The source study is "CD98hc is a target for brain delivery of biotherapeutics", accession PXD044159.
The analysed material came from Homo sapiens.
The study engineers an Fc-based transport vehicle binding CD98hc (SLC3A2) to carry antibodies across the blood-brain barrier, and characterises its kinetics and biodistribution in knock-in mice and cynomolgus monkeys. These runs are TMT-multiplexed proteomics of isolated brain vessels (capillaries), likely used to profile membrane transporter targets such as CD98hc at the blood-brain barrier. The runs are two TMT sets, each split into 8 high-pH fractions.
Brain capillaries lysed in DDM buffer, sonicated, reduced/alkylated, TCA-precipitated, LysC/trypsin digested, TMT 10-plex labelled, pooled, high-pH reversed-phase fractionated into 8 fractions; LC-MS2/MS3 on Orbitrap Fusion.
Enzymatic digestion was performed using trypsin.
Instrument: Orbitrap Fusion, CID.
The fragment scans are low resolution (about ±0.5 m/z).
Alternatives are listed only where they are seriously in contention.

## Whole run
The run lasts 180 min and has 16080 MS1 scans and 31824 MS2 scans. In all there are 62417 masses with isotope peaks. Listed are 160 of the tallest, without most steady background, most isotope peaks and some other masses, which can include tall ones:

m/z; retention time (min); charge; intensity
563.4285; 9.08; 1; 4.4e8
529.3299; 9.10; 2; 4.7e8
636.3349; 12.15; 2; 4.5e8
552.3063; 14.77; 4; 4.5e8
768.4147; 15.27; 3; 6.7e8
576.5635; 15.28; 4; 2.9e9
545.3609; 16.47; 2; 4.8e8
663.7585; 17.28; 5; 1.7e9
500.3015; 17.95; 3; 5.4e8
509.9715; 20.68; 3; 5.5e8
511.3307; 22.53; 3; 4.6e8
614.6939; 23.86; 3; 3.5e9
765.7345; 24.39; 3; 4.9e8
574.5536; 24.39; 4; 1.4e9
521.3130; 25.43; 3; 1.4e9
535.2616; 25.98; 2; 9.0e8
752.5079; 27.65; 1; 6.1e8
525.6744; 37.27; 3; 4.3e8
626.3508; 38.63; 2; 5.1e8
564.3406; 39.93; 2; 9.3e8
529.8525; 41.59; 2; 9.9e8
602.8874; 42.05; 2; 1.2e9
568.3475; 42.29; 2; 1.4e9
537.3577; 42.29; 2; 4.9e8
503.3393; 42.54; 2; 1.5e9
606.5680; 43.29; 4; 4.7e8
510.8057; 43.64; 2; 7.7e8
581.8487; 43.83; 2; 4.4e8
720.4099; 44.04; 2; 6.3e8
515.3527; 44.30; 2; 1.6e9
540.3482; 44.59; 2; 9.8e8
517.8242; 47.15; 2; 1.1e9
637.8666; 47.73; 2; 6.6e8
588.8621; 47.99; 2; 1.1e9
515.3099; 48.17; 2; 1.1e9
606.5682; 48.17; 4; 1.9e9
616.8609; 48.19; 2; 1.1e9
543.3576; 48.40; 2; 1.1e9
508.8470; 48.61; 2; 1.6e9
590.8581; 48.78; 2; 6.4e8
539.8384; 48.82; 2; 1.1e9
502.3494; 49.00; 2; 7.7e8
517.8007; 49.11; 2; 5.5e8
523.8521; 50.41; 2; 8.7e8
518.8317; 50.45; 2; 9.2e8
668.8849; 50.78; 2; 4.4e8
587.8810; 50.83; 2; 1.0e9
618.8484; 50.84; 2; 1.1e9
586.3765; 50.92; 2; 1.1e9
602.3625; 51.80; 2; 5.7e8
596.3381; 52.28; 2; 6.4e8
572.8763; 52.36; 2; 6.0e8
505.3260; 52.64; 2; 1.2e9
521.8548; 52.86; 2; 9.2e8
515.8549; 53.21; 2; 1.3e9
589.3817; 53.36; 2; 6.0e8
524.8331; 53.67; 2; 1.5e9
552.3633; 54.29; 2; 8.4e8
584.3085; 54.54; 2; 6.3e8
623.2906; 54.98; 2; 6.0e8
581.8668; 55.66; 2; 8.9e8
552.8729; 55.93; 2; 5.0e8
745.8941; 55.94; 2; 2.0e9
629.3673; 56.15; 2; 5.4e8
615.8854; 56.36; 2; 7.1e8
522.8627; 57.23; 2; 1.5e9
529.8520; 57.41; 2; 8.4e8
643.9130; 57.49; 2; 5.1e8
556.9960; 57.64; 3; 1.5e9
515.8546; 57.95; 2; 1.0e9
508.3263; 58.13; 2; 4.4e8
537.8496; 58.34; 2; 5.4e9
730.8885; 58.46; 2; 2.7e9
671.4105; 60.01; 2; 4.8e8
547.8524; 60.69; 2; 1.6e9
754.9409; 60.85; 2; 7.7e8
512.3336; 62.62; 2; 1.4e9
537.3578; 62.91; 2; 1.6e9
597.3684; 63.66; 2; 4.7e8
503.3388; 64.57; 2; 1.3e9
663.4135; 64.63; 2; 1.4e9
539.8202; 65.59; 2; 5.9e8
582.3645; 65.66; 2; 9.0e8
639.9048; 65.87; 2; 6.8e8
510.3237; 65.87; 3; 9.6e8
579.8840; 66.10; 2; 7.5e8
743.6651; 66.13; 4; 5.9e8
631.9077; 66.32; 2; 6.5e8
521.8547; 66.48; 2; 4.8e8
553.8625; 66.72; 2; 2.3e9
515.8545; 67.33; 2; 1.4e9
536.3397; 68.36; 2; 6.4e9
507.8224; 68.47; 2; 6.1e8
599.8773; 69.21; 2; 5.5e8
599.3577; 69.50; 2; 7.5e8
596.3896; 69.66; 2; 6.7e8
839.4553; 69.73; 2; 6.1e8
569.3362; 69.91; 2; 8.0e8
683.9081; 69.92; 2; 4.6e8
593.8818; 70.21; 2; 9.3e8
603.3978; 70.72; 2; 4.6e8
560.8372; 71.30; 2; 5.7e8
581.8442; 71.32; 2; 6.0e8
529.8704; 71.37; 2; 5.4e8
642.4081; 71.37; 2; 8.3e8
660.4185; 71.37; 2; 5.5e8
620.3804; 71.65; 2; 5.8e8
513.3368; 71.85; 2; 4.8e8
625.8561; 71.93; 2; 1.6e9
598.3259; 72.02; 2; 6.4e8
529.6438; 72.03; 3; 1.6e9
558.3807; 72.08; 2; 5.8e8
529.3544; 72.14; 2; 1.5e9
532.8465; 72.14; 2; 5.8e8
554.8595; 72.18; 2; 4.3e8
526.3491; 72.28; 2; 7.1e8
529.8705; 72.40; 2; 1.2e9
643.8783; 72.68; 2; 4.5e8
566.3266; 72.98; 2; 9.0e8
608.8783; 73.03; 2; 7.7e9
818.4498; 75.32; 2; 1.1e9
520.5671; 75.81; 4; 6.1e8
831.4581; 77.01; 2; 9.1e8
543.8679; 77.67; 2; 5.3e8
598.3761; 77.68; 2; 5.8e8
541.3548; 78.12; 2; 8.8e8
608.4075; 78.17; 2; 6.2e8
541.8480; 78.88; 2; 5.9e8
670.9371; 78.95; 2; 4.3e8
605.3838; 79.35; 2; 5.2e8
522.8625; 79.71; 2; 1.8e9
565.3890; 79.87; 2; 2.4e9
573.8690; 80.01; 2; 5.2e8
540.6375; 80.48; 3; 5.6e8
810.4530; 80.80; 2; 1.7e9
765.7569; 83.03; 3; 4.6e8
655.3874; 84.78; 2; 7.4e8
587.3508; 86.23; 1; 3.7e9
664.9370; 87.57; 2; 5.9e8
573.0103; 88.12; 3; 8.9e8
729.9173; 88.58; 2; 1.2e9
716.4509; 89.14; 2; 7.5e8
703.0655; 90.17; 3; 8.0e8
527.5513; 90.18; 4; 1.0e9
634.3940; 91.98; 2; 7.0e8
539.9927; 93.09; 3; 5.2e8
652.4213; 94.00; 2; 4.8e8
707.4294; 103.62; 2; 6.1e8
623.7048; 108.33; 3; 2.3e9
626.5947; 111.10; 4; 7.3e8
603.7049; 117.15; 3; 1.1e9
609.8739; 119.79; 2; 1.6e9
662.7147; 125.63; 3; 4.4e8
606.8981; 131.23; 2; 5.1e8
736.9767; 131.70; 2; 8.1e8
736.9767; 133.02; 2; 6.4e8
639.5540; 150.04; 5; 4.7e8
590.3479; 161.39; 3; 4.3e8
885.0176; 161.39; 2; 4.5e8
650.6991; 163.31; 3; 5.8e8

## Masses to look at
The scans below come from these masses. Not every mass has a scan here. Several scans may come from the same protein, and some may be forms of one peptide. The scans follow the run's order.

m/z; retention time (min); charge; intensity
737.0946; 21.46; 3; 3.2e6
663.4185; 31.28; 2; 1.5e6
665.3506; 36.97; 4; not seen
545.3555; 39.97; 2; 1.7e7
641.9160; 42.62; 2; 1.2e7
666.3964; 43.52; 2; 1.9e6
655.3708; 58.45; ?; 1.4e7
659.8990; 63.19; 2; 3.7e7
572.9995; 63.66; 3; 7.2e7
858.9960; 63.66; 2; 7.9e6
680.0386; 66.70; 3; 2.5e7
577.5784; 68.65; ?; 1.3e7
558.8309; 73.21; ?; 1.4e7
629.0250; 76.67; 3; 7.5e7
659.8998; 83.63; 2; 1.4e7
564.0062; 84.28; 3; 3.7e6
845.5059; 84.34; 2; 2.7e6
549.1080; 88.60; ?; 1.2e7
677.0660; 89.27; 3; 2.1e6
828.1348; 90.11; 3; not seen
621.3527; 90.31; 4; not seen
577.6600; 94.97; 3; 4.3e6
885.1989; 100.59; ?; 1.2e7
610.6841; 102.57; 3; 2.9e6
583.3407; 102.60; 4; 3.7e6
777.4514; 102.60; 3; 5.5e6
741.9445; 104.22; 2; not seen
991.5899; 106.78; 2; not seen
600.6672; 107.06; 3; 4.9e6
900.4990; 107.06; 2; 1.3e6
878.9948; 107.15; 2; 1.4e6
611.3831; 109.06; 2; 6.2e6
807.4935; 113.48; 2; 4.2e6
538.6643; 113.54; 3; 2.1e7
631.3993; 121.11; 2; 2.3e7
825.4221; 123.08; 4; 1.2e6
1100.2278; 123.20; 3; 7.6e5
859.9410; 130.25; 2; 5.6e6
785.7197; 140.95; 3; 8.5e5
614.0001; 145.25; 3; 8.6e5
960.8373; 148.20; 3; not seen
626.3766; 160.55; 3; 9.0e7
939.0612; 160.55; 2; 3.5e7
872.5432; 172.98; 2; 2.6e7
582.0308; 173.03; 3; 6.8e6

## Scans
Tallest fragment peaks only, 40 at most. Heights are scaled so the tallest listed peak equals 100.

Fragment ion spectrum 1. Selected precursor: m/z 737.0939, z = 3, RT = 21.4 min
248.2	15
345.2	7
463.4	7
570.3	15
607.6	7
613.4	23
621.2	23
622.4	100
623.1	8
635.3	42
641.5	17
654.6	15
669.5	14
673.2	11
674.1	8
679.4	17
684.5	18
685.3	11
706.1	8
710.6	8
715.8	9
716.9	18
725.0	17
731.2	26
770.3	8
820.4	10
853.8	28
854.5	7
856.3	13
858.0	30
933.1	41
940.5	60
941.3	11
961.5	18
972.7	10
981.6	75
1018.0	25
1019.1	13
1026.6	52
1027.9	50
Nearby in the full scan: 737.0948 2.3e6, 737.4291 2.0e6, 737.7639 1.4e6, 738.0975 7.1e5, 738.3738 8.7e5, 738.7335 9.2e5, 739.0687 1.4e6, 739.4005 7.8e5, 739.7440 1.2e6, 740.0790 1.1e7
Explained peaks: none
Putative peptide: none found

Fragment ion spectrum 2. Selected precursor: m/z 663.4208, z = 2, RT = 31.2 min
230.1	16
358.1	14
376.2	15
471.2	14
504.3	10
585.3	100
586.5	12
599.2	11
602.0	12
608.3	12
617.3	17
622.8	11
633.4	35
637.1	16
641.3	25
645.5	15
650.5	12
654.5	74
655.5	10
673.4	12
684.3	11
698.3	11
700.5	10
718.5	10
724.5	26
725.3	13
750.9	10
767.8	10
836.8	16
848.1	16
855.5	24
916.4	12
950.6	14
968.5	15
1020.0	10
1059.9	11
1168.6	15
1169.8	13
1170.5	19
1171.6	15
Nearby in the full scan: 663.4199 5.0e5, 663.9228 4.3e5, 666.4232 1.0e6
Explained peaks:
376.2: y(1) +K[+229.1629]
504.3: y(2) +Q
617.3: y(3) +L
718.5: y(4) +T
855.5: y(5) +H
968.5: y(6) +L
358.1: b(1) +[+229.1629]-Q
471.2: b(2) +L
608.3: b(3) +H
950.6: b(6) or y(6)-H2O
654.5: p-H2O++
Putative peptide: [+229.1629]-QLHTLQK[+229.1629]
Conf.: 99%
Could also be: none close
Protein: Serine/threonine-protein kinase TAO3 (TAOK3, Q9H2K8)

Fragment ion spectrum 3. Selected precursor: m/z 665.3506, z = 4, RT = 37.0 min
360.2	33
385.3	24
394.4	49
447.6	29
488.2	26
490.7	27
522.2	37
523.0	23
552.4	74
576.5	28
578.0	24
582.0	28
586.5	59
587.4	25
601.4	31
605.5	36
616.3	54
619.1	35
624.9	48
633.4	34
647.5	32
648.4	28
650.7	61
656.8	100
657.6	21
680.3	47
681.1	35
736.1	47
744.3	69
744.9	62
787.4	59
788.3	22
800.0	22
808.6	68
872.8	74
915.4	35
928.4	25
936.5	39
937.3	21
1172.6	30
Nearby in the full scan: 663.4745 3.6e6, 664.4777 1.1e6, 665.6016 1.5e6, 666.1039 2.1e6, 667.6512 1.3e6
Explained peaks:
360.2: y(6)++
488.2: y(8)++ +QQ
552.4: y(9)++ +Q
616.3: y(10)++ +Q
680.3: y(11)++ +Q
744.3: y(12)++ +Q
808.6: y(13)++ +Q
872.8: y(14)++ +Q
582.0: y(14)+++
936.5: y(15)++ +Q
624.9: y(15)+++
601.4: b(4)
787.4: b(5) +W
915.4: b(6) +Q
788.3: b(5) isotope
Putative peptide: [+229.1629]-GLNSWQQQQQQQQQPRPPPR
Conf.: 99%
Could also be: none close
Protein: Tensin-1 (TNS1, Q9HBL0)

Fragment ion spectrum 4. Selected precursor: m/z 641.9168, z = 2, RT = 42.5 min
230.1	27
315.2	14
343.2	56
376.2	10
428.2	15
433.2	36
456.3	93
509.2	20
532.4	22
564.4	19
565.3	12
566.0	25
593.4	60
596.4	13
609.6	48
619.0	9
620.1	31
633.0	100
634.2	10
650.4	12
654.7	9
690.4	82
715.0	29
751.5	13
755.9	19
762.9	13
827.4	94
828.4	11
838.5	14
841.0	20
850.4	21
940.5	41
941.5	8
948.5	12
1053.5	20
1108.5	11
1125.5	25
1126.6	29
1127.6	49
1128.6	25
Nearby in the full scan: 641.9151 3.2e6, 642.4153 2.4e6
Explained peaks:
376.2: y(1) +K[+229.1629]
433.2: y(2) +G
532.4: y(3) +V
690.4: y(5) +GT
827.4: y(6) +H
940.5: y(7) +I
343.2: b(1) +[+229.1629]-L
456.3: b(2) +I
593.4: b(3) +H
650.4: b(4) +G
751.5: b(5) +T
850.4: b(6) +V
315.2: a(1)
428.2: a(2)
633.0: p-H2O++
828.4: y(6) isotope
941.5: y(7) isotope
Putative peptide: [+229.1629]-LIHGTVGK[+229.1629]
Conf.: 99%
Could also be: none close
Protein: Hepatic and glial cell adhesion molecule (HEPACAM, Q14CZ8)

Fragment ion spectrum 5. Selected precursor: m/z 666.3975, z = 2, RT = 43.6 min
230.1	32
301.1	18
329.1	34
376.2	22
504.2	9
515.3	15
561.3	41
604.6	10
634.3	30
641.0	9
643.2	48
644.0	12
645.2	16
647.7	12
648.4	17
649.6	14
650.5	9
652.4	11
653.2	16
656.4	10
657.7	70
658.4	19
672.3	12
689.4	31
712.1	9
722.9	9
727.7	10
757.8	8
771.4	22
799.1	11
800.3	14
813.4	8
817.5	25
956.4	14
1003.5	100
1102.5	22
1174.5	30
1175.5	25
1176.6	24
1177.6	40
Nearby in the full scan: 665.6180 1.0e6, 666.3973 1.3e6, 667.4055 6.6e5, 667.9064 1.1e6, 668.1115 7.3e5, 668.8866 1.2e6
Explained peaks:
376.2: y(1) +K[+229.1629]
504.2: y(2) +Q
561.3: y(3) +G
689.4: y(4) +Q
817.5: y(5) +Q
1003.5: y(6) +W
329.1: b(1) +[+229.1629]-V
515.3: b(2) +W
643.2: b(3) +Q
771.4: b(4) +Q
956.4: b(6) +GQ
672.3: y(4)-NH3
301.1: a(1)
800.3: y(5)-NH3 or a(5)
657.7: p-H2O++
644.0: b(3) isotope
Putative peptide: [+229.1629]-VWQQGQK[+229.1629]
Conf.: 99%
Could also be: none close
Protein: Calcineurin-binding protein cabin-1 (CABIN1, Q9Y6J0)

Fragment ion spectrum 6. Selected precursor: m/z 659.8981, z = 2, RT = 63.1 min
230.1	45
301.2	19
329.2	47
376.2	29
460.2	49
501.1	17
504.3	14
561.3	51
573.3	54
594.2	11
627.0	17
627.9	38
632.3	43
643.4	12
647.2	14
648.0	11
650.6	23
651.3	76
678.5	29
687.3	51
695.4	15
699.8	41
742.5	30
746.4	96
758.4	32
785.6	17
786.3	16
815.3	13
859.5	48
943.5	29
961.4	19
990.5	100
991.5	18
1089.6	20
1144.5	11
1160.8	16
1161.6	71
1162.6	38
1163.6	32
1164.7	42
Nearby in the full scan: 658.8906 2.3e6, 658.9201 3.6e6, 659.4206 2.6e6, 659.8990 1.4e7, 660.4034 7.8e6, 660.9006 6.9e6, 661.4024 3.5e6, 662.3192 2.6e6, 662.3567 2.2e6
Explained peaks:
376.2: y(1) +K[+229.1629]
504.3: y(2) +Q
561.3: y(3) +G
632.3: y(4) +A
746.4: y(5) +N
859.5: y(6) +L
990.5: y(7) +M
329.2: b(1) +[+229.1629]-V
460.2: b(2) +M
573.3: b(3) +L
687.3: b(4) +N
758.4: b(5) +A
815.3: b(6) +G
943.5: b(7) +Q
301.2: a(1)
650.6: p-H2O++
991.5: y(7) isotope
Putative peptide: [+229.1629]-VMLNAGQK[+229.1629]
Conf.: 99%
Could also be: none close
Protein: Tensin-1 (TNS1, Q9HBL0)

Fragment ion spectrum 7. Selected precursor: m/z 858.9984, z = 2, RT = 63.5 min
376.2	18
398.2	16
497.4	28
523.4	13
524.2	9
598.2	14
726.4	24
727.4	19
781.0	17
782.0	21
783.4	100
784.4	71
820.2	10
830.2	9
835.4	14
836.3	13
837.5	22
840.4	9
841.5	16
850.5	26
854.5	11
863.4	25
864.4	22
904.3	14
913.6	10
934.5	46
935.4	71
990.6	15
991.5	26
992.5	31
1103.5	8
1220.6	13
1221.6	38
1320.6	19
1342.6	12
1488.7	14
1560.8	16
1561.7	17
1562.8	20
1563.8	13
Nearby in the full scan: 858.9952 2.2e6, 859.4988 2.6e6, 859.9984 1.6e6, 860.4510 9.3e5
Explained peaks:
376.2: y(1) +K[+229.1629]
523.4: y(2) +F
783.4: y(4) +PY
854.5: y(5) +A
991.5: y(6) +H
1220.6: y(8) +TQ
398.2: b(2) +[+229.1629]-PA
497.4: b(3) +V
598.2: b(4) +T
726.4: b(5) +Q
863.4: b(6) +H
934.5: b(7) +A
Putative peptide: [+229.1629]-PAVTQHAPYFK[+229.1629]
Conf.: 99%
Could also be: none close
Protein: Thioredoxin-dependent peroxide reductase, mitochondrial (PRDX3, P30048)

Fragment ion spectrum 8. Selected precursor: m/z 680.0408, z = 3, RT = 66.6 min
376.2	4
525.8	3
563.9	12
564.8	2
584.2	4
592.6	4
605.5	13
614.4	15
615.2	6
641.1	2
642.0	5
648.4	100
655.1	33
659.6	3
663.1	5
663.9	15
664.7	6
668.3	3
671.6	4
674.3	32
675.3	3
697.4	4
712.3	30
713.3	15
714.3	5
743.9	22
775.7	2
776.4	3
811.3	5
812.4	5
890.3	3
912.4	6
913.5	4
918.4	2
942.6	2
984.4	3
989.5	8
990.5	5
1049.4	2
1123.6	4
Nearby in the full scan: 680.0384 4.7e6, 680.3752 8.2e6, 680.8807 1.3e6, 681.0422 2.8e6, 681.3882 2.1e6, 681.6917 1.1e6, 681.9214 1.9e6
Explained peaks:
712.3: y(7)
811.3: y(8) +V
912.4: y(9) +T
1049.4: y(10) +H
890.3: b(7)
989.5: b(8) +V
563.9: b(9)++ +H
614.4: b(10)++ +T
663.9: b(11)++ +V
605.5: b(10)-H2O++
655.1: b(11)-H2O++ or b(11)-NH3++
674.3: p-H2O+++
713.3: y(7) isotope
913.5: y(9) isotope
990.5: b(8) isotope
Putative peptide: [+229.1629]-AQFSVAGVHTVPGSPQAR
Conf.: 90%
Could also be: none close
Protein: Tensin-1 (TNS1, Q9HBL0)

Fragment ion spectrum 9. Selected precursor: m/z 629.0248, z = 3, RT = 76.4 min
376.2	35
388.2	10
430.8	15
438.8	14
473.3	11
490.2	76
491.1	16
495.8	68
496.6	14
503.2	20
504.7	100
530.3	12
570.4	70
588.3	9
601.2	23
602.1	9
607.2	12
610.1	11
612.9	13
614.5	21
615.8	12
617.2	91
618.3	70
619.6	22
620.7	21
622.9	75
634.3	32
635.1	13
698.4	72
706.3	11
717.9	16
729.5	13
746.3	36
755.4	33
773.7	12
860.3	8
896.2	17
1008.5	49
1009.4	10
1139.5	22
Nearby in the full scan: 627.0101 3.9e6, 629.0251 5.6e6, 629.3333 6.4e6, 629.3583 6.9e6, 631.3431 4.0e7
Explained peaks:
376.2: y(1) +K[+229.1629]
490.2: y(2) +N
618.3: y(3) +Q
746.3: y(4) +Q
495.8: y(6)++ +IM
503.2: b(3) +[+229.1629]-VSS
1008.5: b(8)
504.7: b(8)++
1139.5: b(9) +M
570.4: b(9)++
634.3: b(10)++ +Q
698.4: b(11)++ +Q
755.4: b(12)++ +N
601.2: y(3)-NH3
860.3: y(5)-NH3
388.2: a(2)
622.9: p-H2O+++
491.1: y(2) isotope
602.1: y(3)-NH3 isotope
1009.4: b(8) isotope
Putative peptide: [+229.1629]-VSSPPPTIMQQNK[+229.1629]
Conf.: 99%
Could also be: none close
Protein: Tensin-1 (TNS1, Q9HBL0)

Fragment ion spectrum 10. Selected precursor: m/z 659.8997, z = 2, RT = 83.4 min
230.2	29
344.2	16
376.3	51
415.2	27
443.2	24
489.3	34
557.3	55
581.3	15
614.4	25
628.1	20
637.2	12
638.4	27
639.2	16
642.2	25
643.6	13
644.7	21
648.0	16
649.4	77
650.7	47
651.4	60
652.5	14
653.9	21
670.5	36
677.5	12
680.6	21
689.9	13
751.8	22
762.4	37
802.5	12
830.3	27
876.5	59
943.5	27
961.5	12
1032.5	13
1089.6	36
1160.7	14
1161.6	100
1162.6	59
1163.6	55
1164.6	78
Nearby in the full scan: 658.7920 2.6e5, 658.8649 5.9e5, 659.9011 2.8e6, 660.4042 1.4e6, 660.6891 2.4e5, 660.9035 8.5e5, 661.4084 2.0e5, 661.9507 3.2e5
Explained peaks:
376.3: y(1) +K[+229.1629]
489.3: y(2) +L
649.4: y(3) +C[+57.0215]
762.4: y(4) +I
876.5: y(5) +N
1032.5: y(7) +GV
344.2: b(2) +[+229.1629]-GG
443.2: b(3) +V
557.3: b(4) +N
670.5: b(5) +I
830.3: b(6) +C[+57.0215]
943.5: b(7) +L
415.2: a(3)
650.7: p-H2O++
Putative peptide: [+229.1629]-GGVNIC[+57.0215]LK[+229.1629]
Conf.: 99%
Could also be: none close
Protein: Inositol polyphosphate 5-phosphatase K (INPP5K, Q9BT40)

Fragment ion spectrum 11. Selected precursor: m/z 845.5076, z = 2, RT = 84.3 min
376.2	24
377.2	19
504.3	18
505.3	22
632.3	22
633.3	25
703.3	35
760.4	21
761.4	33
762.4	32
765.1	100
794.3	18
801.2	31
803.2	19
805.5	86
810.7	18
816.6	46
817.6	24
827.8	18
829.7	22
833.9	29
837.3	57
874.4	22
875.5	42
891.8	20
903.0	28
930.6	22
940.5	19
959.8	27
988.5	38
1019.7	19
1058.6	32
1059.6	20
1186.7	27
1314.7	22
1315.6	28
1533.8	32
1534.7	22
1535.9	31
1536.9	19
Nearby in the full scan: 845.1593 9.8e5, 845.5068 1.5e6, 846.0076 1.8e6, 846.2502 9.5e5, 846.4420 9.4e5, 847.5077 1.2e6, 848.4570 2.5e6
Explained peaks:
376.2: y(1) +K[+229.1629]
504.3: y(2) +Q
632.3: y(3) +Q
703.3: y(4) +A
816.6: y(5) +L
377.2: b(1) +[+229.1629]-F
505.3: b(2) +Q
633.3: b(3) +Q
761.4: b(4) +Q
874.4: b(5) +I
1058.6: b(7) +LA
1186.7: b(8) +Q
1314.7: b(9) +Q
817.6: y(5) isotope
1059.6: b(7) isotope
Putative peptide: [+229.1629]-FQQQILAQQK[+229.1629]
Conf.: 99%
Could also be: none close
Protein: Serine/threonine-protein kinase TAO3 (TAOK3, Q9H2K8)

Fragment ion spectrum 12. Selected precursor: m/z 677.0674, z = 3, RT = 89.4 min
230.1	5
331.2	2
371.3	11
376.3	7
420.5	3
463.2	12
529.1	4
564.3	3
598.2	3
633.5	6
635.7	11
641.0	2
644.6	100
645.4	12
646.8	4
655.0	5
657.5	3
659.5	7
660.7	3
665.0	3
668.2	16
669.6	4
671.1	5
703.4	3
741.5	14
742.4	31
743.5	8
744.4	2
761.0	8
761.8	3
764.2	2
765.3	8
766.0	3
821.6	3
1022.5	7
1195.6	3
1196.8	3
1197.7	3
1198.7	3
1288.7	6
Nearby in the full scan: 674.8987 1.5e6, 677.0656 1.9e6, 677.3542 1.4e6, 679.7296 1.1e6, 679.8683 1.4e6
Explained peaks:
376.3: y(1) +K[+229.1629]
741.5: y(5)
371.3: y(5)++
742.4: b(5)
1288.7: b(11)
821.6: b(6)-H2O
644.6: y(11)++ or y(4)
743.5: b(5) isotope
Putative peptide: [+229.1629]-SQLLAPPPPSAPPGNK[+229.1629]
Conf.: 90%
Could also be: none close
Protein: YLP motif-containing protein 1 (YLPM1, P49750)

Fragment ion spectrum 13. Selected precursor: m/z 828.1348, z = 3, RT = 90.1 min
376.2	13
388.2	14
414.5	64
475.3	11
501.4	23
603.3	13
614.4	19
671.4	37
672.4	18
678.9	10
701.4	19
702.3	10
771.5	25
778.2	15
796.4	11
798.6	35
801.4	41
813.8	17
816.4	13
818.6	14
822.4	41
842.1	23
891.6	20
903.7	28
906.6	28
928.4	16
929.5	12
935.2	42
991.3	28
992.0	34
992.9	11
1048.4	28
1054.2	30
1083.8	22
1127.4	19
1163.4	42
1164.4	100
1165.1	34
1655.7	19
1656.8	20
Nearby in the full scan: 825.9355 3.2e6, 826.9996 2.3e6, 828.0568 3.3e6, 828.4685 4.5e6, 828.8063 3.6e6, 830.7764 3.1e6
Explained peaks:
376.2: y(1) +K[+229.1629]
475.3: y(2) +V
671.4: y(4) +PV
414.5: y(5)++ +R
778.2: y(12)++
842.1: y(13)++ +Q
891.6: y(14)++ +V
935.2: y(15)++ +S
992.0: y(16)++ +L
1048.4: y(17)++ +L
1083.8: y(18)++ +A
388.2: b(2) +[+229.1629]-SA
501.4: b(3) +L
614.4: b(4) +L
701.4: b(5) +S
928.4: b(7) +VQ
1655.7: b(14)
906.6: b(15)++ +R
1054.2: b(18)++ +PVV
822.4: p-H2O+++
672.4: y(4) isotope
702.3: b(5) isotope
929.5: b(7) isotope
1656.8: b(14) isotope
Putative peptide: [+229.1629]-SALLSVQYSSTSSDRPVVK[+229.1629]
Conf.: 99%
Could also be: none close
Protein: Hepatic and glial cell adhesion molecule (HEPACAM, Q14CZ8)

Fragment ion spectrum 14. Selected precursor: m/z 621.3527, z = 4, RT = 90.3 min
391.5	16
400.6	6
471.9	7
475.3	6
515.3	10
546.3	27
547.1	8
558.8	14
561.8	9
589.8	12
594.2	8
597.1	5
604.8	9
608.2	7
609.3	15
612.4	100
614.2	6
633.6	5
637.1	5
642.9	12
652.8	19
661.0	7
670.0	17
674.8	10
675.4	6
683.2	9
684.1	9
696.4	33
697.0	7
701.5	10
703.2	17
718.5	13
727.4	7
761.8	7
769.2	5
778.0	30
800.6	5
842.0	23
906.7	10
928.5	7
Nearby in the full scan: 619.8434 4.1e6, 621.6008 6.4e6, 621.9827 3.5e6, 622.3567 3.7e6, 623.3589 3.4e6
The same neutral mass as scan 13, at another charge and at about the same time. Shared peaks include scan 13's b(5), b(7), b(15)++, y(2), y(12)++ and y(13)++.
Explained peaks:
475.3: y(2) +VK[+229.1629]
471.9: y(6)++
558.8: y(8)++ +SS
609.3: y(9)++ +T
652.8: y(10)++ +S
696.4: y(11)++ +S
778.0: y(12)++ +Y
842.0: y(13)++ +Q
561.8: y(13)+++
701.5: b(5)
800.6: b(6) +V
928.5: b(7) +Q
589.8: b(9)++ +YS
633.6: b(10)++ +S
684.1: b(11)++ +T
727.4: b(12)++ +S
906.7: b(15)++ +SDR
718.5: b(12)-H2O++
Putative peptide: [+229.1629]-SALLSVQYSSTSSDRPVVK[+229.1629]
Conf.: 99%
Could also be: none close
Protein: Hepatic and glial cell adhesion molecule (HEPACAM, Q14CZ8)

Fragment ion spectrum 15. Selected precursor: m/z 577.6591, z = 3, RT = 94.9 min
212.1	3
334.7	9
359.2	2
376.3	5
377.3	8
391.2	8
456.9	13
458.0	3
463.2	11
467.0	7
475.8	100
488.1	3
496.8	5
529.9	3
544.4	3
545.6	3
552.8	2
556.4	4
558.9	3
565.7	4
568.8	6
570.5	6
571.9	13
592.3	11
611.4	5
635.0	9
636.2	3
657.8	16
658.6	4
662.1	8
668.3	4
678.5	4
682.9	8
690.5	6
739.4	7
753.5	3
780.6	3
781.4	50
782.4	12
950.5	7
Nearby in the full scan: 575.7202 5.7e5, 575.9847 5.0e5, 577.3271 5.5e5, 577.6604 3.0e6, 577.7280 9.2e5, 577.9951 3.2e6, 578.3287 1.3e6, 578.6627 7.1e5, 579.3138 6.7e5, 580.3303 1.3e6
Explained peaks:
376.3: y(1) +K[+229.1629]
463.2: y(2) +S
592.3: y(3) +E
739.4: y(4) +F
950.5: y(6) +PN
475.8: y(6)++
611.4: b(3) +[+229.1629]-IMH
668.3: b(4) +G
334.7: b(4)++
781.4: b(5) +I
391.2: b(5)++
496.8: b(7)++ +PN
570.5: b(8)++ +F
635.0: b(9)++ +E
678.5: b(10)++ +S
359.2: y(1)-NH3
571.9: p-H2O+++
782.4: b(5) isotope
Putative peptide: [+229.1629]-IMHGIPNFESK[+229.1629]
Conf.: 99%
Could also be: none close
Protein: Tensin-1 (TNS1, Q9HBL0)

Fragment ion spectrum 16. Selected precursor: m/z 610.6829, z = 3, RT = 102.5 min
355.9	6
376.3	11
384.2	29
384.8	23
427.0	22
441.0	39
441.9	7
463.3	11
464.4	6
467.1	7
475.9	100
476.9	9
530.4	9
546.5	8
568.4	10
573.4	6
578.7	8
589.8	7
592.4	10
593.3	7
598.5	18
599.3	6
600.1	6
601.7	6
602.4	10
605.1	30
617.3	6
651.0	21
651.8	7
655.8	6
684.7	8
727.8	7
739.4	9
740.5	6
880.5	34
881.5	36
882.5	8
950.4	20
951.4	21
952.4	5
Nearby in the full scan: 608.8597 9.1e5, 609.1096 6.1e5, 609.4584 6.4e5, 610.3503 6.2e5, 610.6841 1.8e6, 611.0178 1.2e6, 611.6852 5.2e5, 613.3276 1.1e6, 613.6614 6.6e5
Against scan 15, the neutral mass is about 99.07 Da heavier. Shared peaks include that scan's y(1), y(2), y(3), y(4), y(6) and y(6)++. Moved by the same mass, divided by the ion's charge: scan 15's b(4)++ to 384.2 (b(5)++ here), b(5) to 880.5 (b(6) here), b(5)++ to 441.0 (b(6)++ here), b(7)++ to 546.5 (b(8)++ here), b(9)++ to 684.7 (b(10)++ here).
Explained peaks:
376.3: y(1) +K[+229.1629]
463.3: y(2) +S
592.4: y(3) +E
739.4: y(4) +F
950.4: y(6) +PN
475.9: y(6)++
573.4: b(3) +[+229.1629]-VIM
355.9: b(4)++ +H
384.2: b(5)++ +G
880.5: b(6) +I
441.0: b(6)++
546.5: b(8)++ +PN
684.7: b(10)++ +FE
727.8: b(11)++ +S
Putative peptide: [+229.1629]-VIMHGIPNFESK[+229.1629]
Conf.: 99%
Could also be: none close
Protein: Tensin-1 (TNS1, Q9HBL0)

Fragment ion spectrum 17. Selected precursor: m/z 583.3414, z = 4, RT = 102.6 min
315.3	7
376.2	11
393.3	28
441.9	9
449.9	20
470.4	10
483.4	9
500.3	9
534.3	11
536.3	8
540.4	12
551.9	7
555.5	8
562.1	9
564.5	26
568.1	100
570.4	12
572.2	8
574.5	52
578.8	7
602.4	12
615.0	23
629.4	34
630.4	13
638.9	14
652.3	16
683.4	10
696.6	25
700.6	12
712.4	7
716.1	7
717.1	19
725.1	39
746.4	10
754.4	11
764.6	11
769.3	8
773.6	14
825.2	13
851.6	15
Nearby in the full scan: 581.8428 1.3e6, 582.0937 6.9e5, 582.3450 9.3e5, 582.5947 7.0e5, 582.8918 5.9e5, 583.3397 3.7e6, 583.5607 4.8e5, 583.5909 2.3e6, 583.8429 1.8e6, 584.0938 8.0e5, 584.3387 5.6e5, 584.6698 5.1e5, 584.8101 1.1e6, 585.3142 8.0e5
Explained peaks:
376.2: y(1) +K[+229.1629]
629.4: y(4) +PGV
315.3: y(4)++
393.3: y(5)++ +R
449.9: y(6)++ +L
500.3: y(7)++ +T
564.5: y(8)++ +Q
615.0: y(9)++ +T
696.6: y(10)++ +Y
725.1: y(11)++ +G
712.4: b(7)
769.3: b(8) +G
470.4: b(10)++ +LG
551.9: b(11)++ +Y
602.4: b(12)++ +T
717.1: b(14)++ +QT
773.6: b(15)++ +L
851.6: b(16)++ +R
716.1: y(11)-H2O++
764.6: b(15)-H2O++
630.4: y(4) isotope
Putative peptide: VNNASLIGLGYTQTLRPGVK[+229.1629]
Conf.: 99%
Could also be: none close
Protein: Non-selective voltage-gated ion channel VDAC3 (VDAC3, Q9Y277)

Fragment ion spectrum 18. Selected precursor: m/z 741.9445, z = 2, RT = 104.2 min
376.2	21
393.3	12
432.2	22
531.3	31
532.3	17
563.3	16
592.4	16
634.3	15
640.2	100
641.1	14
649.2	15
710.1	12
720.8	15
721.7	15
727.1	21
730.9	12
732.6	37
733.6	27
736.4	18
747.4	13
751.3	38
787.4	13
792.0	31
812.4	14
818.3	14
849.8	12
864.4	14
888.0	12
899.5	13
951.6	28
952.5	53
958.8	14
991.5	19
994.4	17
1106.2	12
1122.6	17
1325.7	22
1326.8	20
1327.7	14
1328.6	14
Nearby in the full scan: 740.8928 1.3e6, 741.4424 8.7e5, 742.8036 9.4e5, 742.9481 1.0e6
Explained peaks:
376.2: y(1) +K[+229.1629]
649.2: y(3) +C[+57.0215]L
736.4: y(4) +S
991.5: y(7) +AAI
393.3: b(1) +[+229.1629]-Y
563.3: b(3) +VA
634.3: b(4) +A
747.4: b(5) +I
994.4: b(7) +SC[+57.0215]
732.6: p-H2O++
Putative peptide: [+229.1629]-YVAAISC[+57.0215]LK[+229.1629]
Conf.: 99%
Could also be: none close
Protein: BBSome complex member BBS4 (BBS4, Q96RK4)

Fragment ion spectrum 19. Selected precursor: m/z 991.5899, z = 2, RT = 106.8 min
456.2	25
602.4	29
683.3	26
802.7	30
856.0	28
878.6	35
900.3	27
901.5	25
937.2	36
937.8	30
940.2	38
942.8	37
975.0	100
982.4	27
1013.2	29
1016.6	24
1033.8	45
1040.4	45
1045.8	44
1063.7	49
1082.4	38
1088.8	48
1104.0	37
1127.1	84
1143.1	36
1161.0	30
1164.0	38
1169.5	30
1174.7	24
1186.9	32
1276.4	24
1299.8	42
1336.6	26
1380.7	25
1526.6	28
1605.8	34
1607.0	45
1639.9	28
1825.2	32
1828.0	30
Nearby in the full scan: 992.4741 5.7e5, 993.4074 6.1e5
Explained peaks:
602.4: y(3) +LIK[+229.1629]
802.7: y(5) +AE
456.2: b(2) +[+229.1629]-IL
683.3: b(4) +VQ
900.3: b(6) +GC[+57.0215]
1605.8: b(13)
Putative peptide: [+229.1629]-ILVQGC[+57.0215]HAAAELIK[+229.1629] as its M+1 isotope
Conf.: 65%
Could also be: something unlisted, 35%
Protein: Beta-2-syntrophin (SNTB2, Q13425), if the peptide is right

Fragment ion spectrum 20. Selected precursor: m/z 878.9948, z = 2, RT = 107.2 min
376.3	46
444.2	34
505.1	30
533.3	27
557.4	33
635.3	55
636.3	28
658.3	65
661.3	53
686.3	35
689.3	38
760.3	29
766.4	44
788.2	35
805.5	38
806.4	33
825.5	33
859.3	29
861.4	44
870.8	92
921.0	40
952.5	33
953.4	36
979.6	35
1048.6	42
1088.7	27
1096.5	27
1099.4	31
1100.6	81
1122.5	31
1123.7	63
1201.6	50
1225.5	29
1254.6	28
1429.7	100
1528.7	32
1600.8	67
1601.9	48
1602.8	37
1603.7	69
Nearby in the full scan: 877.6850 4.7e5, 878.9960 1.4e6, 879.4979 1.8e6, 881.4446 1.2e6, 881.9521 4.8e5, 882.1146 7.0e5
Explained peaks:
376.3: y(1) +K[+229.1629]
635.3: y(3) +MQ
805.5: y(5) +GI
1096.5: y(7) +YQ
686.3: y(9)++ +FQ
533.3: b(3) +[+229.1629]-VGF
661.3: b(4) +Q
952.5: b(6) +YQ
1122.5: b(8) +GI
636.3: y(3) isotope
Putative peptide: [+229.1629]-VGFQYQGIMQK[+229.1629]
Conf.: 99%
Could also be: none close
Protein: YLP motif-containing protein 1 (YLPM1, P49750)

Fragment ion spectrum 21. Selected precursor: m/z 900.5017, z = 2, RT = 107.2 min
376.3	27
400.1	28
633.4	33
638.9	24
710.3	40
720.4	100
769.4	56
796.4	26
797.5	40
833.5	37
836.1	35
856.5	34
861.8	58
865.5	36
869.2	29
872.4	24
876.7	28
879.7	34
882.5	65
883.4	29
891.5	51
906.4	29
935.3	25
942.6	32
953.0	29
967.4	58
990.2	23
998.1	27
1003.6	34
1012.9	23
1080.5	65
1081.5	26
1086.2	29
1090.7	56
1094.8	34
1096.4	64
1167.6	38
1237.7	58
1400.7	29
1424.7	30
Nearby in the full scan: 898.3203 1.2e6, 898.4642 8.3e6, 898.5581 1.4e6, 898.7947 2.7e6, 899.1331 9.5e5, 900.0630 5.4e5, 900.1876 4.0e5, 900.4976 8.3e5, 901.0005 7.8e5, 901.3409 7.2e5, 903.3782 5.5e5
Explained peaks:
376.3: y(1) +K[+229.1629]
633.4: y(4) +GSI
720.4: y(5) +S
833.5: y(6) +L
1003.6: y(8) +GL
1090.7: y(9) +S
1237.7: y(10) +F
1400.7: y(11) +Y
400.1: b(3) +YVH
710.3: b(5) +YF
797.5: b(6) +S
967.4: b(8) +GL
1080.5: b(9) +L
1167.6: b(10) +S
1424.7: b(13) +GSI
769.4: y(12)++ or a(6)
891.5: p-H2O++
1081.5: b(9) isotope
Putative peptide: YVHYFSGLLSGSIK[+229.1629]
Conf.: 99%
Could also be: none close
Protein: Tensin-1 (TNS1, Q9HBL0)

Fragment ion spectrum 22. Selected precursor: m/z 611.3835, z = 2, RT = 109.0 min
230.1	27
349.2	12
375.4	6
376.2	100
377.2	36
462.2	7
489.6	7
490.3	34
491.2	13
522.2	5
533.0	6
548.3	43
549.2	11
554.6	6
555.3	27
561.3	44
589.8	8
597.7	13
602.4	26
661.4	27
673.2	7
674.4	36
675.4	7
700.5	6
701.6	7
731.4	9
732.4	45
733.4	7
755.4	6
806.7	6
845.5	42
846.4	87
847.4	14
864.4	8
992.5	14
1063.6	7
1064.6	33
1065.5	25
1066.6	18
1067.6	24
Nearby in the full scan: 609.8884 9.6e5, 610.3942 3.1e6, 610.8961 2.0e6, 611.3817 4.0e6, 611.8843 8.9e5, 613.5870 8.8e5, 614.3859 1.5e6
Explained peaks:
376.2: y(1) +K[+229.1629]
548.3: y(3) +GD
661.4: y(4) +L
732.4: y(5) +A
845.5: y(6) +L
490.3: b(2) +[+229.1629]-FL
561.3: b(3) +A
674.4: b(4) +L
731.4: b(5) +G
846.4: b(6) +D
349.2: a(1)
462.2: a(2)
602.4: p-H2O++
549.2: y(3) isotope
675.4: b(4) isotope
733.4: y(5) isotope
847.4: b(6) isotope
Putative peptide: [+229.1629]-FLALGDK[+229.1629]
Conf.: 99%
Could also be: none close
Protein: Phosphatidylinositol 3,4,5-trisphosphate 5-phosphatase 1 (INPP5D, Q92835)

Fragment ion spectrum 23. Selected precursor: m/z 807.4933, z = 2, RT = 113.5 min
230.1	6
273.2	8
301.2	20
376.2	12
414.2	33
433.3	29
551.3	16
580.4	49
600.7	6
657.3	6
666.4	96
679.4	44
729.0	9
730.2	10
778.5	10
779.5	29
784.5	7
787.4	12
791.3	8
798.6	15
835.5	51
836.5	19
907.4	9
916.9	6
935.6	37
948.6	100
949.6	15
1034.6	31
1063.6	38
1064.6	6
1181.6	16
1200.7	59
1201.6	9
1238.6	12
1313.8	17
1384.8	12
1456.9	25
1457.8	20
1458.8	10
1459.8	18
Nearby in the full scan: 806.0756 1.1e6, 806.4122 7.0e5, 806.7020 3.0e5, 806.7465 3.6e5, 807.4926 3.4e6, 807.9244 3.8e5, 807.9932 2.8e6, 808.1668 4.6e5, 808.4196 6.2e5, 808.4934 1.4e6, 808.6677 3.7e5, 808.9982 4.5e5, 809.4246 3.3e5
Explained peaks:
376.2: y(1) +K[+229.1629]
433.3: y(2) +G
580.4: y(3) +F
679.4: y(4) +V
778.5: y(5) +V
835.5: y(6) +G
948.6: y(7) +L
1063.6: y(8) +D
1200.7: y(9) +H
600.7: y(9)++
1313.8: y(10) +I
657.3: y(10)++
301.2: b(1) +[+229.1629]-A
414.2: b(2) +I
551.3: b(3) +H
666.4: b(4) +D
779.5: b(5) +L
935.6: b(7) +GV
1034.6: b(8) +V
1181.6: b(9) +F
1238.6: b(10) +G
273.2: a(1)
798.6: p-H2O++
949.6: y(7) isotope
1064.6: y(8) isotope
1201.6: y(9) isotope
Putative peptide: [+229.1629]-AIHDLGVVFGK[+229.1629]
Conf.: 99%
Could also be: none close
Protein: Tensin-1 (TNS1, Q9HBL0)

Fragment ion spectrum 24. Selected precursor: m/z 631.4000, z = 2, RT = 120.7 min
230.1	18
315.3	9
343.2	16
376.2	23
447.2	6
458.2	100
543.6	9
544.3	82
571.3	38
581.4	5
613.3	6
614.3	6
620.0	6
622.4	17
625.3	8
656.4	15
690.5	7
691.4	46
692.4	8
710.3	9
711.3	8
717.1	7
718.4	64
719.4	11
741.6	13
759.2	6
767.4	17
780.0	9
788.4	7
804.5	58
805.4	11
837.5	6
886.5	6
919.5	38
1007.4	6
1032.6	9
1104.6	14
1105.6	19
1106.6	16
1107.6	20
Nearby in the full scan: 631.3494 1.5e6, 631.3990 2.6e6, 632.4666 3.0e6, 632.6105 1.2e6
Explained peaks:
376.2: y(1) +K[+229.1629]
447.2: y(2) +A
544.3: y(3) +P
691.4: y(4) +F
804.5: y(5) +I
919.5: y(6) +D
343.2: b(1) +[+229.1629]-I
458.2: b(2) +D
571.3: b(3) +I
718.4: b(4) +F
886.5: b(6) +PA
315.3: a(1)
690.5: a(4)
622.4: p-H2O++
692.4: y(4) isotope
719.4: b(4) isotope
805.4: y(5) isotope
Putative peptide: [+229.1629]-IDIFPAK[+229.1629]
Conf.: 99%
Could also be: none close
Protein: 1-phosphatidylinositol 4,5-bisphosphate phosphodiesterase gamma-1 (PLCG1, P19174)

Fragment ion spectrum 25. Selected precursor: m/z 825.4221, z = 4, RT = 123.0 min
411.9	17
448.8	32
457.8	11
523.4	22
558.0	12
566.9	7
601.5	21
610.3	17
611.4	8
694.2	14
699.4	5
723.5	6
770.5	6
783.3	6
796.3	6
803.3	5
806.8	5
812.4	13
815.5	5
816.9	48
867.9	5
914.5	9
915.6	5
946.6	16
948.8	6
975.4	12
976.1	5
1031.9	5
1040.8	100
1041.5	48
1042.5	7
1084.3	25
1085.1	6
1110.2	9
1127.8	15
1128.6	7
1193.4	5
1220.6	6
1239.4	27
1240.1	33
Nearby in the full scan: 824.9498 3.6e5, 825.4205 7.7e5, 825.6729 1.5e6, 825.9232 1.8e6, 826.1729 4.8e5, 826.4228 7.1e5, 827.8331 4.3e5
Explained peaks:
610.3: y(3) +FSK[+229.1629]
411.9: y(5)++ +PD
948.8: y(16)++
1040.8: y(18)++ +PS
694.2: y(18)+++
1084.3: y(19)++ +S
1127.8: y(20)++ +S
1193.4: y(21)++ +M
699.4: b(5)
770.5: b(6) +A
914.5: b(8) +SG
457.8: b(8)++
523.4: b(9)++ +M
946.6: b(19)++
1239.4: b(24)++
611.4: y(3) isotope
915.6: b(8) isotope
Putative peptide: [+229.1629]-VSSPVASGMSSPSGGSTVSFSHTLPDFSK[+229.1629]
Conf.: 90%
Could also be: none close
Protein: Tensin-1 (TNS1, Q9HBL0)

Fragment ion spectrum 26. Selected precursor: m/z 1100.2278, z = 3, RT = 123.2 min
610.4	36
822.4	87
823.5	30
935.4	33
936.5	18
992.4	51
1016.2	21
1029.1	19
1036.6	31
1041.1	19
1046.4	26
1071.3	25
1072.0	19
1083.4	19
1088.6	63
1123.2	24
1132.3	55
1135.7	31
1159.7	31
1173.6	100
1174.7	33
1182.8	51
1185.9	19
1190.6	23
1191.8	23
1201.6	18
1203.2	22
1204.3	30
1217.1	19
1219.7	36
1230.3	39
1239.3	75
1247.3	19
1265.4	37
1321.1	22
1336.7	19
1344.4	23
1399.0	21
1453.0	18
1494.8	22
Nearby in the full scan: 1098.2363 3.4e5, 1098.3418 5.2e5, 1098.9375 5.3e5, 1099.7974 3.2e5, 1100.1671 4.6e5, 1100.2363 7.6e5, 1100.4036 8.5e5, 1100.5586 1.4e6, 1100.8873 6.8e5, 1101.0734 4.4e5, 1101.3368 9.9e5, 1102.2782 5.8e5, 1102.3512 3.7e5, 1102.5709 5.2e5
Explained peaks:
610.4: y(3) +FSK[+229.1629]
822.4: y(5) +PD
935.4: y(6) +L
1036.6: y(7) +T
1173.6: y(8) +H
1494.8: y(11) +SFS
992.4: y(17)++
1265.4: y(23)++
1399.0: y(26)++ +PVA
1219.7: b(11)
1132.3: b(22)++
1182.8: b(23)++ +T
1239.3: b(24)++ +L
1201.6: b(11)-H2O
1123.2: b(22)-H2O++
1230.3: b(24)-H2O++
823.5: y(5) isotope
936.5: y(6) isotope
1174.7: y(8) isotope
Putative peptide: [+229.1629]-VSSPVASGMSSPSGGSTVSFSHTLPDFSK[+229.1629]
Conf.: 90%
Could also be: none close
Protein: Tensin-1 (TNS1, Q9HBL0)

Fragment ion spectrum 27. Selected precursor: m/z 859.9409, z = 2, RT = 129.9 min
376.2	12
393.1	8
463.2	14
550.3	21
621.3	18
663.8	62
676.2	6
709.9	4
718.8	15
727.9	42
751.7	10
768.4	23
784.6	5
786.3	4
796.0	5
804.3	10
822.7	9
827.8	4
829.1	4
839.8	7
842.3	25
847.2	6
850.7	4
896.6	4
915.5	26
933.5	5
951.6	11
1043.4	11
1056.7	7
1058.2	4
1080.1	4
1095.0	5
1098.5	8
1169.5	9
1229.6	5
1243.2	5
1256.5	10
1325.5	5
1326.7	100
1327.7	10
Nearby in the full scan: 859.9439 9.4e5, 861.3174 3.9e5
Explained peaks: none
Putative peptide: unknown

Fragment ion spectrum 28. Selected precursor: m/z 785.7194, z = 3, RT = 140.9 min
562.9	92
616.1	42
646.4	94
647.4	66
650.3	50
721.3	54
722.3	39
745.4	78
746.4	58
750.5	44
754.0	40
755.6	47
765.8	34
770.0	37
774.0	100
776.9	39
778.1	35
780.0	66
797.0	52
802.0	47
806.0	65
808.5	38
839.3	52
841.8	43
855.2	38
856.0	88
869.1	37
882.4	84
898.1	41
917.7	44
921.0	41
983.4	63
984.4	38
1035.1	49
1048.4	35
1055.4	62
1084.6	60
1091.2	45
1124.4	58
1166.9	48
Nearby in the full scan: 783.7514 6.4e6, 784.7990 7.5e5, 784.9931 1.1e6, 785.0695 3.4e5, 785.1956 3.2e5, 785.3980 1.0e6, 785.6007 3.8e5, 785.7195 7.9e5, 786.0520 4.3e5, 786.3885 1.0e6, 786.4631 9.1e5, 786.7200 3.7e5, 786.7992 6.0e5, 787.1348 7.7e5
Explained peaks:
646.4: y(5)
745.4: y(6) +V
882.4: y(7) +H
983.4: y(8) +T
1084.6: y(9) +T
616.1: y(10)++ +F
917.7: y(15)++
650.3: b(3) +[+229.1629]-YEQ
721.3: b(4) +A
1124.4: b(7) +C[+57.0215]NE
806.0: b(11)++
921.0: b(13)++ +VM
1091.2: b(16)++ +NLL
780.0: p-H2O+++
984.4: y(8) isotope
Putative peptide: [+229.1629]-YEQAC[+57.0215]NEFTTHVMNLLR
Conf.: 99%
Could also be: none close
Protein: Pre-B-cell leukemia transcription factor 1 (PBX1, P40424) (or a close relative)

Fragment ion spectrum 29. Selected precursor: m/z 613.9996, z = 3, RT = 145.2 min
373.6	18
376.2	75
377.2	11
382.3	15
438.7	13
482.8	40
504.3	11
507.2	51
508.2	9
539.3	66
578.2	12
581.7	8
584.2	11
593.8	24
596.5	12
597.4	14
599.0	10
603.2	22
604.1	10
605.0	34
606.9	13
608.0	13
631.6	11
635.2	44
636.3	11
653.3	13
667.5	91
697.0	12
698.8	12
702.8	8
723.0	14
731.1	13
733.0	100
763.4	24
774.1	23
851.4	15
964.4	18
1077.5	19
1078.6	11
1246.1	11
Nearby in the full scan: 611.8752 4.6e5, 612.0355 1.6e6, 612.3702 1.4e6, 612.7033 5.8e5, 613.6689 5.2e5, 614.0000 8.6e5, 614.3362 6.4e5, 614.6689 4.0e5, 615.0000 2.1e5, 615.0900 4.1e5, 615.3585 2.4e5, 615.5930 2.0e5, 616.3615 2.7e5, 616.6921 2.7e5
Explained peaks:
376.2: y(1) +K[+229.1629]
507.2: y(2) +M
635.2: y(3) +Q
763.4: y(4) +Q
382.3: y(4)++
438.7: y(5)++ +L
851.4: b(5)
964.4: b(6) +L
482.8: b(6)++
1077.5: b(7) +L
539.3: b(7)++
603.2: b(8)++ +Q
667.5: b(9)++ +Q
733.0: b(10)++ +M
608.0: p-H2O+++
377.2: y(1) isotope
508.2: y(2) isotope
636.3: y(3) isotope
1078.6: b(7) isotope
Putative peptide: [+229.1629]-EGFC[+57.0215]QLLQQMK[+229.1629]
Conf.: 99%
Could also be: none close
Protein: Phosphatidylinositol 3,4,5-trisphosphate 5-phosphatase 1 (INPP5D, Q92835)

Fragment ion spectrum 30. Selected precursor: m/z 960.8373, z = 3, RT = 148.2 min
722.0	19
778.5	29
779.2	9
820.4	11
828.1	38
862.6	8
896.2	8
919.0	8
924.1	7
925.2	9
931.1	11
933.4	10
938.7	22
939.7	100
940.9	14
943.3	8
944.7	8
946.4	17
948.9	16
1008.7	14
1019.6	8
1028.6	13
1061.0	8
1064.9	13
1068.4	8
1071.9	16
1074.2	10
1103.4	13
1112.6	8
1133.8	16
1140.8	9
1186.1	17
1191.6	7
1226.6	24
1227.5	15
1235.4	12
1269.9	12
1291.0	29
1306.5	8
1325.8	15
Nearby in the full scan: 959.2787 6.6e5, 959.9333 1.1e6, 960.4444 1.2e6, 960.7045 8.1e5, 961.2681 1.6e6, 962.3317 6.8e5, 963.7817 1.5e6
Explained peaks:
820.4: y(8)
1068.4: y(10) +TM[+15.9949]
1226.6: y(12) +SA
1325.8: y(13) +V
1269.9: y(24)++
1191.6: b(9)
722.0: b(11)++ +NH
778.5: b(12)++ +L
828.1: b(13)++ +V
1103.4: b(19)++
862.6: b(14)-H2O++
1227.5: y(12) isotope
Putative peptide: [+229.1629]-LTTPTYGDLNHLVSATM[+15.9949]SGVTTSLR
Conf.: 90%
Could also be: none close
Protein: Tubulin beta-6 chain (TUBB6, Q9BUF5)

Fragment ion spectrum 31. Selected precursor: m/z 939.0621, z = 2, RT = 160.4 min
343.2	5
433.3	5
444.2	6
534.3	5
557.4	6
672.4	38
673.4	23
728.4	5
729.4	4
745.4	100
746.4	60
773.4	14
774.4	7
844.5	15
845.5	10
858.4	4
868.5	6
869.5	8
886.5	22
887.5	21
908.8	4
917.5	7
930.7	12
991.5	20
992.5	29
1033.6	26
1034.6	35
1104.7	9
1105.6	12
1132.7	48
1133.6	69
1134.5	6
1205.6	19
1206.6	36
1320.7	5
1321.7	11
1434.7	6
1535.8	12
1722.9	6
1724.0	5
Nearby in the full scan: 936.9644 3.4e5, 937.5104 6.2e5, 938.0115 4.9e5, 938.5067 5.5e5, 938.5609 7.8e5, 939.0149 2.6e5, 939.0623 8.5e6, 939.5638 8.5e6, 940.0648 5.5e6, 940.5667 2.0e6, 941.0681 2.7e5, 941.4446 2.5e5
Explained peaks:
433.3: y(2) +GK[+229.1629]
534.3: y(3) +T
745.4: y(5) +PN
844.5: y(6) +V
991.5: y(7) +F
1104.7: y(8) +I
1205.6: y(9) +T
1320.7: y(10) +D
343.2: b(1) +[+229.1629]-L
444.2: b(2) +T
557.4: b(3) +L
672.4: b(4) +D
773.4: b(5) +T
886.5: b(6) +I
1033.6: b(7) +F
1132.7: b(8) +V
728.4: y(5)-NH3
868.5: b(6)-H2O
869.5: b(6)-NH3
746.4: y(5) isotope
774.4: b(5) isotope
845.5: y(6) isotope
Putative peptide: [+229.1629]-LTLDTIFVPNTGK[+229.1629]
Conf.: 99%
Could also be: none close
Protein: Non-selective voltage-gated ion channel VDAC3 (VDAC3, Q9Y277)

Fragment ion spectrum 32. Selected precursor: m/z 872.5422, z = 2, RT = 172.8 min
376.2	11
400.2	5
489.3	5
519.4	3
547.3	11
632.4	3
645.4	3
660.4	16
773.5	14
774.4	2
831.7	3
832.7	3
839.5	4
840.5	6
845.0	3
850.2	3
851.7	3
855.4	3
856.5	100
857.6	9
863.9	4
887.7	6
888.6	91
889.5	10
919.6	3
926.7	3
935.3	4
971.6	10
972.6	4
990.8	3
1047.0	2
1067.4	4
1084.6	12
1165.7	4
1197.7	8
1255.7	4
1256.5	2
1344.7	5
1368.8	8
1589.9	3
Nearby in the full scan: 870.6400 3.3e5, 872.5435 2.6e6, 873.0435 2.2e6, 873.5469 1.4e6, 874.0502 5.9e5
Explained peaks:
376.2: y(1) +K[+229.1629]
489.3: y(2) +I
645.4: y(4) +GV
856.5: y(6) +PN
971.6: y(7) +D
1084.6: y(8) +I
1197.7: y(9) +I
1344.7: y(10) +F
400.2: b(2) +[+229.1629]-GL
547.3: b(3) +F
660.4: b(4) +I
773.5: b(5) +I
888.6: b(6) +D
1255.7: b(10)
1368.8: b(11) +I
839.5: y(6)-NH3
519.4: a(3)
632.4: a(4)
774.4: b(5) isotope
857.6: y(6) isotope
889.5: b(6) isotope
972.6: y(7) isotope
1256.5: b(10) isotope
Putative peptide: [+229.1629]-GLFIIDPNGVIK[+229.1629]
Conf.: 99%
Could also be: none close
Protein: Thioredoxin-dependent peroxide reductase, mitochondrial (PRDX3, P30048)

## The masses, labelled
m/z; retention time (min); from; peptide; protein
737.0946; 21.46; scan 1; unknown; -
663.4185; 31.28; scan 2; [+229.1629]-QLHTLQK[+229.1629]; TAOK3
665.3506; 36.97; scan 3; [+229.1629]-GLNSWQQQQQQQQQPRPPPR; TNS1
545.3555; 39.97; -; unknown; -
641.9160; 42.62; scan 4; [+229.1629]-LIHGTVGK[+229.1629]; HEPACAM
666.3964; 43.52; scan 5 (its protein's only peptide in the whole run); [+229.1629]-VWQQGQK[+229.1629]; CABIN1 (rests on one peptide)
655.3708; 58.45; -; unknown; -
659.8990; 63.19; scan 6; [+229.1629]-VMLNAGQK[+229.1629]; TNS1
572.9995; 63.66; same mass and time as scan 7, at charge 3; [+229.1629]-PAVTQHAPYFK[+229.1629]; PRDX3
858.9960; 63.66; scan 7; [+229.1629]-PAVTQHAPYFK[+229.1629]; PRDX3
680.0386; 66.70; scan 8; [+229.1629]-AQFSVAGVHTVPGSPQAR; TNS1
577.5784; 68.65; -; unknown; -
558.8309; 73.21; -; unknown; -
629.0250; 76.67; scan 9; [+229.1629]-VSSPPPTIMQQNK[+229.1629]; TNS1
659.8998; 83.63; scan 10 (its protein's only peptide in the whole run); [+229.1629]-GGVNIC[+57.0215]LK[+229.1629]; INPP5K (rests on one peptide)
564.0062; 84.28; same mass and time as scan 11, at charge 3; [+229.1629]-FQQQILAQQK[+229.1629]; TAOK3
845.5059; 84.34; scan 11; [+229.1629]-FQQQILAQQK[+229.1629]; TAOK3
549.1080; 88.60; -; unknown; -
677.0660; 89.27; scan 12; [+229.1629]-SQLLAPPPPSAPPGNK[+229.1629]; YLPM1
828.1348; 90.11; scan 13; [+229.1629]-SALLSVQYSSTSSDRPVVK[+229.1629]; HEPACAM
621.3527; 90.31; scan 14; [+229.1629]-SALLSVQYSSTSSDRPVVK[+229.1629]; HEPACAM
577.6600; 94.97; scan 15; [+229.1629]-IMHGIPNFESK[+229.1629]; TNS1
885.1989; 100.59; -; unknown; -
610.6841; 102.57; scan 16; [+229.1629]-VIMHGIPNFESK[+229.1629]; TNS1
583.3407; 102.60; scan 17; VNNASLIGLGYTQTLRPGVK[+229.1629]; VDAC3
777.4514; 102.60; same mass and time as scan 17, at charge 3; VNNASLIGLGYTQTLRPGVK[+229.1629]; VDAC3
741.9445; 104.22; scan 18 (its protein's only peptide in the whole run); [+229.1629]-YVAAISC[+57.0215]LK[+229.1629]; BBS4 (rests on one peptide)
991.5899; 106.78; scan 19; [+229.1629]-ILVQGC[+57.0215]HAAAELIK[+229.1629] as its M+1 isotope (uncertain); SNTB2, if the peptide is right
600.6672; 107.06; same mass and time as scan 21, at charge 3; YVHYFSGLLSGSIK[+229.1629]; TNS1
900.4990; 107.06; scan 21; YVHYFSGLLSGSIK[+229.1629]; TNS1
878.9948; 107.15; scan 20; [+229.1629]-VGFQYQGIMQK[+229.1629]; YLPM1
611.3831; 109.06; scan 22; [+229.1629]-FLALGDK[+229.1629]; INPP5D
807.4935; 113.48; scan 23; [+229.1629]-AIHDLGVVFGK[+229.1629]; TNS1
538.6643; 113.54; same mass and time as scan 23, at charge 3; [+229.1629]-AIHDLGVVFGK[+229.1629]; TNS1
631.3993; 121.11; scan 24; [+229.1629]-IDIFPAK[+229.1629]; PLCG1
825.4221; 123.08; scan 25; [+229.1629]-VSSPVASGMSSPSGGSTVSFSHTLPDFSK[+229.1629]; TNS1
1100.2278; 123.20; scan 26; [+229.1629]-VSSPVASGMSSPSGGSTVSFSHTLPDFSK[+229.1629]; TNS1
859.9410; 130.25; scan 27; unknown; -
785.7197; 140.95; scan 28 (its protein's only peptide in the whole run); [+229.1629]-YEQAC[+57.0215]NEFTTHVMNLLR; PBX1 (or a close relative) (rests on one peptide)
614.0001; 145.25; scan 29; [+229.1629]-EGFC[+57.0215]QLLQQMK[+229.1629]; INPP5D
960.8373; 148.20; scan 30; [+229.1629]-LTTPTYGDLNHLVSATM[+15.9949]SGVTTSLR; TUBB6
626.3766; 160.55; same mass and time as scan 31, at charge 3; [+229.1629]-LTLDTIFVPNTGK[+229.1629]; VDAC3
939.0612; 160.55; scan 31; [+229.1629]-LTLDTIFVPNTGK[+229.1629]; VDAC3
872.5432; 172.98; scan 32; [+229.1629]-GLFIIDPNGVIK[+229.1629]; PRDX3
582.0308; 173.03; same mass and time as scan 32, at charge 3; [+229.1629]-GLFIIDPNGVIK[+229.1629]; PRDX3

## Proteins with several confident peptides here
- Scans 2 and 11: 2 peptides of Serine/threonine-protein kinase TAO3 (TAOK3, Q9H2K8). These scans cover residues 533-542 and 663-669 of its 898 residues.
- Scans 3, 6, 8, 9, 15, 16, 21, 23, 25 and 26: 9 peptides of Tensin-1 (TNS1, Q9HBL0). These scans cover residues 290-303, 314-325, 397-407, 771-790, 1268-1285, 1515-1543, 1607-1619 and 1831-1838 of its 1839 residues.
- Scans 4, 13 and 14: 2 peptides of Hepatic and glial cell adhesion molecule (HEPACAM, Q14CZ8). These scans cover residues 42-68 of its 416 residues.
- Scans 7 and 32: 2 peptides of Thioredoxin-dependent peroxide reductase, mitochondrial (PRDX3, P30048). These scans cover residues 63-73 and 185-196 of its 256 residues.
- Scans 12 and 20: 2 peptides of YLP motif-containing protein 1 (YLPM1, P49750). These scans cover residues 242-257 and 398-408 of its 2146 residues.
- Scans 17 and 31: 2 peptides of Non-selective voltage-gated ion channel VDAC3 (VDAC3, Q9Y277). These scans cover residues 97-109 and 237-256 of its 283 residues.
- Scans 22 and 29: 2 peptides of Phosphatidylinositol 3,4,5-trisphosphate 5-phosphatase 1 (INPP5D, Q92835). These scans cover residues 382-392 and 562-568 of its 1189 residues.